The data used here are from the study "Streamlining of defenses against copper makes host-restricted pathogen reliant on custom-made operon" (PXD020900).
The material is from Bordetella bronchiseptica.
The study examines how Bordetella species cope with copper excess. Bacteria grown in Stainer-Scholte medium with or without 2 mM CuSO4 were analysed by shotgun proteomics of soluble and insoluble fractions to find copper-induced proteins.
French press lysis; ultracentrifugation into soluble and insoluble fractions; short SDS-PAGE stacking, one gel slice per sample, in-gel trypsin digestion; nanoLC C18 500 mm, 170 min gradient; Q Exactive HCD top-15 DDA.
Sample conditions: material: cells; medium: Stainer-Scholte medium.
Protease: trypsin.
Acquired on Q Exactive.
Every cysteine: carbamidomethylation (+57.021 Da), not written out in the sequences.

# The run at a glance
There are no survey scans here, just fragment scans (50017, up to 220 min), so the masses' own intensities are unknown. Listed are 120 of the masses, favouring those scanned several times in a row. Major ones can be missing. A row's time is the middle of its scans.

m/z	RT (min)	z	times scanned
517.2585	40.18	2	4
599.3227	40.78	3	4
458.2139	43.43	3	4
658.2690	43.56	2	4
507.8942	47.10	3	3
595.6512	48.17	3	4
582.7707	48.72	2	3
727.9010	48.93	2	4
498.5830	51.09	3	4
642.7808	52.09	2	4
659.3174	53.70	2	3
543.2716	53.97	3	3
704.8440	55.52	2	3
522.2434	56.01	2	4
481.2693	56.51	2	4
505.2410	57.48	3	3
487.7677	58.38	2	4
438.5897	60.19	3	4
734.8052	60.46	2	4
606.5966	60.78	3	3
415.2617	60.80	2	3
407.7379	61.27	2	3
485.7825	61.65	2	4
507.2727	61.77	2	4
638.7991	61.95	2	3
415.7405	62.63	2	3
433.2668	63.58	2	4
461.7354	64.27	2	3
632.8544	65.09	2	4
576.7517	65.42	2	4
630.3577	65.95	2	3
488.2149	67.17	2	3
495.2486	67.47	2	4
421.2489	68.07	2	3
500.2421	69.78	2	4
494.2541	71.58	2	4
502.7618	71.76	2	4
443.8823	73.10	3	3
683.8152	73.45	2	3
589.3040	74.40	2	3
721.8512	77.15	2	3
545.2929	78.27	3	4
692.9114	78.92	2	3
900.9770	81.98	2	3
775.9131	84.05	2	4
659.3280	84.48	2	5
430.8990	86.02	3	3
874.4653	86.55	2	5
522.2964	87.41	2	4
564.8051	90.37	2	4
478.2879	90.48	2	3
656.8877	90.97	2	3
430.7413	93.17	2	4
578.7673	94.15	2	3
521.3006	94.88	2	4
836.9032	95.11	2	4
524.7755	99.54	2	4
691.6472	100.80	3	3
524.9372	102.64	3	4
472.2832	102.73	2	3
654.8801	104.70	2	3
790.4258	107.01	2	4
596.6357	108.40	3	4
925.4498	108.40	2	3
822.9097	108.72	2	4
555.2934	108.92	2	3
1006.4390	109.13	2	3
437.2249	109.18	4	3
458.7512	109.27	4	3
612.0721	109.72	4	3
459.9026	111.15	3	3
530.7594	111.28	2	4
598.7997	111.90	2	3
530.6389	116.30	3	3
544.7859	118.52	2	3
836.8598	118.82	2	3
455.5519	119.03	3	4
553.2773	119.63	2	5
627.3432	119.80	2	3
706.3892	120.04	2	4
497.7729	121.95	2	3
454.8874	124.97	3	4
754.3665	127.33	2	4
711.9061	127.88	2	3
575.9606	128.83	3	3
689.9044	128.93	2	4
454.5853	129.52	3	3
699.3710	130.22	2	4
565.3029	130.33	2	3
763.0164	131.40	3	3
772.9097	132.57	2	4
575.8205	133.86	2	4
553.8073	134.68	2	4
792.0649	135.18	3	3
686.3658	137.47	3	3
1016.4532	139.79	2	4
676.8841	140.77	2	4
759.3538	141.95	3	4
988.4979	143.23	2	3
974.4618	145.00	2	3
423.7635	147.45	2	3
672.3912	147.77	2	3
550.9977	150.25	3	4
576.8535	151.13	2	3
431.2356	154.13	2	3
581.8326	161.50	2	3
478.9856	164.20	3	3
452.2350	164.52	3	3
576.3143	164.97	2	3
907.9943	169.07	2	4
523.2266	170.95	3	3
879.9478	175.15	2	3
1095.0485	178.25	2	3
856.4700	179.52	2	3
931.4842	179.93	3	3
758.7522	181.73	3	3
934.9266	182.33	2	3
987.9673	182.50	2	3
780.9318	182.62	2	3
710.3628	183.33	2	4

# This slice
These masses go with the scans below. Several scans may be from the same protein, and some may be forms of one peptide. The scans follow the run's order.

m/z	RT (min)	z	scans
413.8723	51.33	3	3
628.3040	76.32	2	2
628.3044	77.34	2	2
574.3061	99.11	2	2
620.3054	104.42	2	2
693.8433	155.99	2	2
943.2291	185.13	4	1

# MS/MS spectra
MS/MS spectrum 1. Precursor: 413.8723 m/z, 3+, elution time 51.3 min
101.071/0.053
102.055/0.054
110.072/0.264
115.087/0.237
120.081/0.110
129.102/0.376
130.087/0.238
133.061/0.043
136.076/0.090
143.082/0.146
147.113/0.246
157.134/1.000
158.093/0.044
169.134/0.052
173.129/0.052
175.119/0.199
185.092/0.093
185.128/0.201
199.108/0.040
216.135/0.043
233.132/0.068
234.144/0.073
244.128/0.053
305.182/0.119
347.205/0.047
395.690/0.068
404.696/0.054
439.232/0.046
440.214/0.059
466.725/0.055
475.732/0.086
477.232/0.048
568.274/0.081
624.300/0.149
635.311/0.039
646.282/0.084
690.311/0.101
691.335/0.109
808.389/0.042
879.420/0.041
Annotation: 147.113 = y(1) +K, 143.082 = b(2) +AA, 129.102 = y(1)-H2O, 130.087 = y(1)-NH3, 115.087 = a(2), 102.055 = immonium E, 120.081 = immonium F
Plausible peptides:
#1 AANEFGVTATMK: low, 60%
#2 none of these: low, 40%
Source protein: Receptor family ligand-binding protein (L490_3567, A0ABR4RJ93), if the peptide is right

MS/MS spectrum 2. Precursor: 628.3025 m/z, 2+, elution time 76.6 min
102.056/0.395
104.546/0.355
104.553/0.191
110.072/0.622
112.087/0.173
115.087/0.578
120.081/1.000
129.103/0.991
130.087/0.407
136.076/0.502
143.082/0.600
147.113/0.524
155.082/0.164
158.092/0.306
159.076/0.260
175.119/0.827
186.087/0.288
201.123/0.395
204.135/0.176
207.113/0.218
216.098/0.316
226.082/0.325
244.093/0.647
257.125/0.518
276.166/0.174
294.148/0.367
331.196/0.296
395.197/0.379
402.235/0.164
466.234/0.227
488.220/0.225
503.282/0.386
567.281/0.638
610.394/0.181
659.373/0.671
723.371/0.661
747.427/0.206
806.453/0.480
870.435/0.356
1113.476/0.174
Annotation: 147.113 = y(1) +K, 294.148 = y(2) +M[Oxidation], 395.197 = y(3) +T, 466.234 = y(4) +A, 567.281 = y(5) +T, 723.371 = y(7) +GV, 870.435 = y(8) +F, 143.082 = b(2) +AA, 257.125 = b(3) +N, 129.103 = y(1)-H2O, 130.087 = y(1)-NH3, 331.196 = y(3)-CH4SO, 402.235 = y(4)-CH4SO, 503.282 = y(5)-CH4SO, 659.373 = y(7)-CH4SO, 115.087 = a(2), 102.056 = immonium E, 120.081 = immonium F
Plausible peptides:
#1 AANEFGVTATM[Oxidation]K: very high, 99%
Source protein: Receptor family ligand-binding protein (L490_3567, A0ABR4RJ93)

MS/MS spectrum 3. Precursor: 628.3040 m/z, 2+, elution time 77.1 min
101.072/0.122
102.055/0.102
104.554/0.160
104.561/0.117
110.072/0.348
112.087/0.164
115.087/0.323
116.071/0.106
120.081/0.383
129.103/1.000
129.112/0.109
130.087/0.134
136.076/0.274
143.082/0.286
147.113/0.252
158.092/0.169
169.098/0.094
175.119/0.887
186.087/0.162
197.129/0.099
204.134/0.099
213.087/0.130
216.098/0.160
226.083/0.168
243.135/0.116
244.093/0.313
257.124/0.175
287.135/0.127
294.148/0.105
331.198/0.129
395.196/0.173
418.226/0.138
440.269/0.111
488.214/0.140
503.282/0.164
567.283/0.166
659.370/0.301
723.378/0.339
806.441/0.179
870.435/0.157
Same precursor as scan 2. Recurring here: scan 2's b(2), b(3), y(1), y(2), y(3), y(5), y(7) and y(8).
Annotation: 147.113 = y(1) +K, 294.148 = y(2) +M[Oxidation], 395.196 = y(3) +T, 567.283 = y(5) +TA, 723.378 = y(7) +GV, 870.435 = y(8) +F, 143.082 = b(2) +AA, 257.124 = b(3) +N, 129.103 = y(1)-H2O, 130.087 = y(1)-NH3, 331.198 = y(3)-CH4SO, 503.282 = y(5)-CH4SO, 659.370 = y(7)-CH4SO, 806.441 = y(8)-CH4SO, 115.087 = a(2), 102.055 = immonium E, 120.081 = immonium F
Plausible peptides:
#1 AANEFGVTATM[Oxidation]K: very high, 99%
Source protein: Receptor family ligand-binding protein (L490_3567, A0ABR4RJ93)

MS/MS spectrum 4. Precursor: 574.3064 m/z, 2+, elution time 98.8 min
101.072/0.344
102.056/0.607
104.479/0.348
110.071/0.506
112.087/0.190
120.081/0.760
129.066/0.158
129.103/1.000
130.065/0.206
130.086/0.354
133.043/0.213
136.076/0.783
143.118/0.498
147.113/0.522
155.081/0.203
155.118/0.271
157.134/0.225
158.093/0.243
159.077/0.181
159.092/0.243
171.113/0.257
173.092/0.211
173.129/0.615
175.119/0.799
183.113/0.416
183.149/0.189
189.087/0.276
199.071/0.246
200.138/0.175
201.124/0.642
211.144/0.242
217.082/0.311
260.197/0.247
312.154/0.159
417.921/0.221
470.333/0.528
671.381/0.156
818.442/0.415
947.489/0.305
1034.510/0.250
Annotation: 147.113 = y(1) +K, 260.197 = y(2) +L, 470.333 = y(4) +PL, 818.442 = y(7) +STC, 947.489 = y(8) +E, 1034.510 = y(9) +S, 201.124 = b(2) +LS, 129.103 = y(1)-H2O, 130.086 = y(1)-NH3, 183.113 = b(2)-H2O, 312.154 = b(3)-H2O, 173.129 = a(2), 102.056 = immonium E, 133.043 = immonium C(cam)
Plausible peptides:
#1 LSESTCPLLK: very high, 99%
Source protein: Receptor family ligand-binding protein (L490_3567, A0ABR4RJ93)

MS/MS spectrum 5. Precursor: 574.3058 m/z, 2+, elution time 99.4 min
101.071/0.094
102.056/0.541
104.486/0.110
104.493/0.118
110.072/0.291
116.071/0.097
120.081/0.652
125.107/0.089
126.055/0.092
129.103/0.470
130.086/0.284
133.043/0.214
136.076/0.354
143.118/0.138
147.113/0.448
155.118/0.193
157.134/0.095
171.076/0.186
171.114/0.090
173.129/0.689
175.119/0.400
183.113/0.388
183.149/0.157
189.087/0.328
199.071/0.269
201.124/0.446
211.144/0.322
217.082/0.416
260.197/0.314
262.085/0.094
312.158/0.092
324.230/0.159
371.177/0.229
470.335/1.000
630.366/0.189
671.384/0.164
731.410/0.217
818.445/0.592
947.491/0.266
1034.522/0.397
Same precursor as scan 4. Recurring here: scan 4's b(2), y(1), y(2), y(4), y(7), y(8) and y(9).
Annotation: 147.113 = y(1) +K, 260.197 = y(2) +L, 470.335 = y(4) +PL, 630.366 = y(5) +C, 731.410 = y(6) +T, 818.445 = y(7) +S, 947.491 = y(8) +E, 1034.522 = y(9) +S, 201.124 = b(2) +LS, 129.103 = y(1)-H2O, 130.086 = y(1)-NH3, 183.113 = b(2)-H2O, 312.158 = b(3)-H2O, 173.129 = a(2), 171.076 = int(ST-H2O), 183.149 = int(PL-CO), 189.087 = int(ST), 199.071 = int(SE-H2O), 211.144 = int(PL), 217.082 = int(SE), 262.085 = int(TC), 324.230 = int(PLL), 371.177 = int(CPL), 102.056 = immonium E, 133.043 = immonium C(cam)
Plausible peptides:
#1 LSESTCPLLK: very high, 99%
Source protein: Receptor family ligand-binding protein (L490_3567, A0ABR4RJ93)

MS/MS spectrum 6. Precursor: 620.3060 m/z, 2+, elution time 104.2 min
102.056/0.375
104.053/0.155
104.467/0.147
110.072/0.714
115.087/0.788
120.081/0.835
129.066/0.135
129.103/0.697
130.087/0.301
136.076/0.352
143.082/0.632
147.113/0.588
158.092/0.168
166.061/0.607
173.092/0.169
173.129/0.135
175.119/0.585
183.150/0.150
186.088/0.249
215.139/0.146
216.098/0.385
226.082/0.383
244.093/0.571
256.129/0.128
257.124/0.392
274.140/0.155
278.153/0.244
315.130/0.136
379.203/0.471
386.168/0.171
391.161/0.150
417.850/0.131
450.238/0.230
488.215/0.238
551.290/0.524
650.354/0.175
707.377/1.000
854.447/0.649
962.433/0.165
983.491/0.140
Compared with scan 2, the neutral mass is about 15.99 Da lighter. The peaks in common include that scan's b(2), b(3) and y(1). Shifted by that mass: that scan's y(2) to 278.153, y(3) to 379.203, y(4) to 450.238, y(5) to 551.290, y(7) to 707.377.
Annotation: 147.113 = y(1) +K, 278.153 = y(2) +M, 379.203 = y(3) +T, 450.238 = y(4) +A, 551.290 = y(5) +T, 650.354 = y(6) +V, 707.377 = y(7) +G, 854.447 = y(8) +F, 983.491 = y(9) +E, 143.082 = b(2) +AA, 257.124 = b(3) +N, 386.168 = b(4) +E, 129.103 = y(1)-H2O, 130.087 = y(1)-NH3, 115.087 = a(2), 158.092 = int(AN-CO), 173.092 = int(TA), 186.088 = int(AN), 216.098 = int(NE-CO), 226.082 = int(NE-H2O), 244.093 = int(NE), 256.129 = int(TAT-H2O), 274.140 = int(TAT), 315.130 = int(ANE), 391.161 = int(NEF), 102.056 = immonium E, 104.053 = immonium M, 120.081 = immonium F
Plausible peptides:
#1 AANEFGVTATMK: very high, 99%
Source protein: Receptor family ligand-binding protein (L490_3567, A0ABR4RJ93)

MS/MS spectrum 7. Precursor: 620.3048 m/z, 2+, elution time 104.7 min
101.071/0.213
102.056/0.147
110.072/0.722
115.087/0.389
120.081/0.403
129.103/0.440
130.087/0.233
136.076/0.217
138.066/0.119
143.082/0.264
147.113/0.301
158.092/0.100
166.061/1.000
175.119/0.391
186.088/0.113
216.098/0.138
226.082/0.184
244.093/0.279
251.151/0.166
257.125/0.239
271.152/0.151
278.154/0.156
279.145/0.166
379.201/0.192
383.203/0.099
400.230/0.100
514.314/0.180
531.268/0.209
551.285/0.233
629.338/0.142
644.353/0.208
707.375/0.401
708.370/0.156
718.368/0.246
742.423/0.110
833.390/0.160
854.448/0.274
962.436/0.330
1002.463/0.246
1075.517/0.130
The same precursor as scan 6. The peaks in common include that scan's b(2), b(3), y(1), y(2), y(3), y(5), y(7) and y(8).
Annotation: 147.113 = y(1) +K, 278.154 = y(2) +M, 379.201 = y(3) +T, 551.285 = y(5) +TA, 707.375 = y(7) +GV, 854.448 = y(8) +F, 143.082 = b(2) +AA, 257.125 = b(3) +N, 129.103 = y(1)-H2O, 130.087 = y(1)-NH3, 115.087 = a(2), 102.056 = immonium E, 120.081 = immonium F
Plausible peptides:
#1 AANEFGVTATMK: very high, 99%
Source protein: Receptor family ligand-binding protein (L490_3567, A0ABR4RJ93)
Probable second peptide in the scan: RNPYLQDDLLDNPKR (3+, m/z 619.66): 175.119 = y(1), 271.152 = b(2), 514.314 = y(4), 531.268 = b(4), 629.338 = y(5), 644.353 = b(5), 742.423 = y(6), 1002.463 = b(8)

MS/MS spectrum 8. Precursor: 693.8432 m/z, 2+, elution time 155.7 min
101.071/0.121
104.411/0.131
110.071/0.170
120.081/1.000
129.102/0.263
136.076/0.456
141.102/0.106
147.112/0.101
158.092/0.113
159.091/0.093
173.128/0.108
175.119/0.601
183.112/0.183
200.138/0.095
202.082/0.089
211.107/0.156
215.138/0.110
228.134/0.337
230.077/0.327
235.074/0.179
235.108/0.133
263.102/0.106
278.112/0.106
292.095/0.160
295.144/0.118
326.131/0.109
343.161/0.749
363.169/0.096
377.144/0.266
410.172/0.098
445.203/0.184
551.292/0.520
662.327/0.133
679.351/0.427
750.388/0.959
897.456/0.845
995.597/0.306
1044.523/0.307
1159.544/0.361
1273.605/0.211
Annotation: 175.119 = y(1) +R, 551.292 = y(5), 679.351 = y(6) +Q, 750.388 = y(7) +A, 897.456 = y(8) +F, 1044.523 = y(9) +F, 1159.544 = y(10) +D, 1273.605 = y(11) +N, 228.134 = b(2) +IN, 343.161 = b(3) +D, 158.092 = y(1)-NH3, 662.327 = y(6)-NH3, 211.107 = b(2)-NH3, 326.131 = b(3)-NH3, 200.138 = a(2), 202.082 = int(ND-CO), 230.077 = int(ND), 235.108 = int(DF-CO), 263.102 = int(DF), 278.112 = int(GGY), 295.144 = int(FF), 377.144 = int(NDF), 410.172 = int(DFF), 101.071 = immonium Q, 120.081 = immonium F, 136.076 = immonium Y
Plausible peptides:
#1 INDFFAQGGYVR: very high, 99%
Source protein: Receptor family ligand-binding protein (L490_3567, A0ABR4RJ93)

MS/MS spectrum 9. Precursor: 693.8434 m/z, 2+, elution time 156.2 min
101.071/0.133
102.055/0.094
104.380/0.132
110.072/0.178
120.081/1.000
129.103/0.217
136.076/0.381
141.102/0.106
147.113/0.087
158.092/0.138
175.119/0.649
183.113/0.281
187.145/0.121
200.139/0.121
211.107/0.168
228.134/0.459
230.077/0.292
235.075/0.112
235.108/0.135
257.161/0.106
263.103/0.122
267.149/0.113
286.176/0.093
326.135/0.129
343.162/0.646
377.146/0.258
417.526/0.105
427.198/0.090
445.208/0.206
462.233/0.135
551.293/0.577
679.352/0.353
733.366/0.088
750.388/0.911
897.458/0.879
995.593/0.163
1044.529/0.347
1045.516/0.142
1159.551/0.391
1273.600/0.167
The same precursor as scan 8. Recurring here: scan 8's y(1), y(5), y(6), y(7), y(8), y(9), y(10) and y(11).
Annotation: 175.119 = y(1) +R, 551.293 = y(5), 679.352 = y(6) +Q, 750.388 = y(7) +A, 897.458 = y(8) +F, 1044.529 = y(9) +F, 1159.551 = y(10) +D, 1273.600 = y(11) +N, 228.134 = b(2) +IN, 343.162 = b(3) +D, 158.092 = y(1)-NH3, 257.161 = y(2)-NH3, 733.366 = y(7)-NH3, 211.107 = b(2)-NH3, 326.135 = b(3)-NH3, 200.139 = a(2), 230.077 = int(ND), 235.108 = int(DF-CO), 263.103 = int(DF), 377.146 = int(NDF), 101.071 = immonium Q, 120.081 = immonium F, 136.076 = immonium Y
Plausible peptides:
#1 INDFFAQGGYVR: very high, 99%
Source protein: Receptor family ligand-binding protein (L490_3567, A0ABR4RJ93)

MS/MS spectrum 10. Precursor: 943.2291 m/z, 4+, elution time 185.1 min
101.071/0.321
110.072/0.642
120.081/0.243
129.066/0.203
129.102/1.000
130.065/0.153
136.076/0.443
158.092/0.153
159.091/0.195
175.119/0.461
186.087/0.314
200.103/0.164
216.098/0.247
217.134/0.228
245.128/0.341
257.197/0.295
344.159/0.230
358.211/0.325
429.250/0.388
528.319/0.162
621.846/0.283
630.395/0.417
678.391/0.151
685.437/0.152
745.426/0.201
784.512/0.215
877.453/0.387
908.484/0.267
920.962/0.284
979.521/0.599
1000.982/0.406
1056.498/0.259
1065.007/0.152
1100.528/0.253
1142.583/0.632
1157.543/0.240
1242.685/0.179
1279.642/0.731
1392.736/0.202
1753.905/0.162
Annotation: 175.119 = y(1) +R, 630.395 = y(6), 745.426 = y(7) +D, 908.484 = y(8) +Y, 979.521 = y(9) +A, 1142.583 = y(10) +Y, 1279.642 = y(11) +H, 1392.736 = y(12) +I, 1753.905 = y(15) +PYT, 877.453 = y(15)++, 920.962 = y(16)++ +S, 1000.982 = y(17)++ +C, 1065.007 = y(18)++ +Q, 1100.528 = y(19)++ +A, 1157.543 = y(20)++ +N, 257.197 = b(2) +KK, 129.102 = b(2)++, 685.437 = b(6), 784.512 = b(7) +V, 1242.685 = b(13), 621.846 = b(13)++, 678.391 = b(14)++ +L, 158.092 = y(1)-NH3, 1056.498 = y(18)-NH3++, 129.066 = int(GA), 186.087 = int(NA), 200.103 = int(AQ), 216.098 = int(TN), 217.134 = int(PF-CO), 245.128 = int(PF), 358.211 = int(PFL), 429.250 = int(PFLA), 528.319 = int(PFLAV), 101.071 = immonium Q, 110.072 = immonium H, 120.081 = immonium F, 136.076 = immonium Y
Plausible peptides:
#1 KKPFLAVGAGASDLTNAQCSPYTIHYAYDTVALAR: very high, 99%
Source protein: Receptor family ligand-binding protein (L490_3567, A0ABR4RJ93)

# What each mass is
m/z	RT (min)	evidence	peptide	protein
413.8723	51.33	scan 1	AANEFGVTATMK (uncertain)	Receptor family ligand-binding protein (A0ABR4RJ93), if the peptide is right
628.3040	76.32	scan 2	AANEFGVTATM[Oxidation]K	Receptor family ligand-binding protein (A0ABR4RJ93)
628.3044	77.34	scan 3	AANEFGVTATM[Oxidation]K	Receptor family ligand-binding protein (A0ABR4RJ93)
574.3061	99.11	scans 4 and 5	LSESTCPLLK	Receptor family ligand-binding protein (A0ABR4RJ93)
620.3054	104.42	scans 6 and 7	AANEFGVTATMK	Receptor family ligand-binding protein (A0ABR4RJ93)
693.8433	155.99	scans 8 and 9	INDFFAQGGYVR	Receptor family ligand-binding protein (A0ABR4RJ93)
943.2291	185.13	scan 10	KKPFLAVGAGASDLTNAQCSPYTIHYAYDTVALAR	Receptor family ligand-binding protein (A0ABR4RJ93)

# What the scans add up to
- Scans 2, 3, 4, 5, 6, 7, 8, 9 and 10: 4 peptides of Receptor family ligand-binding protein (L490_3567, A0ABR4RJ93). These scans cover residues 122-156, 241-252, 341-352 and 394-403 of its 404 residues. Scan 1 may belong here too.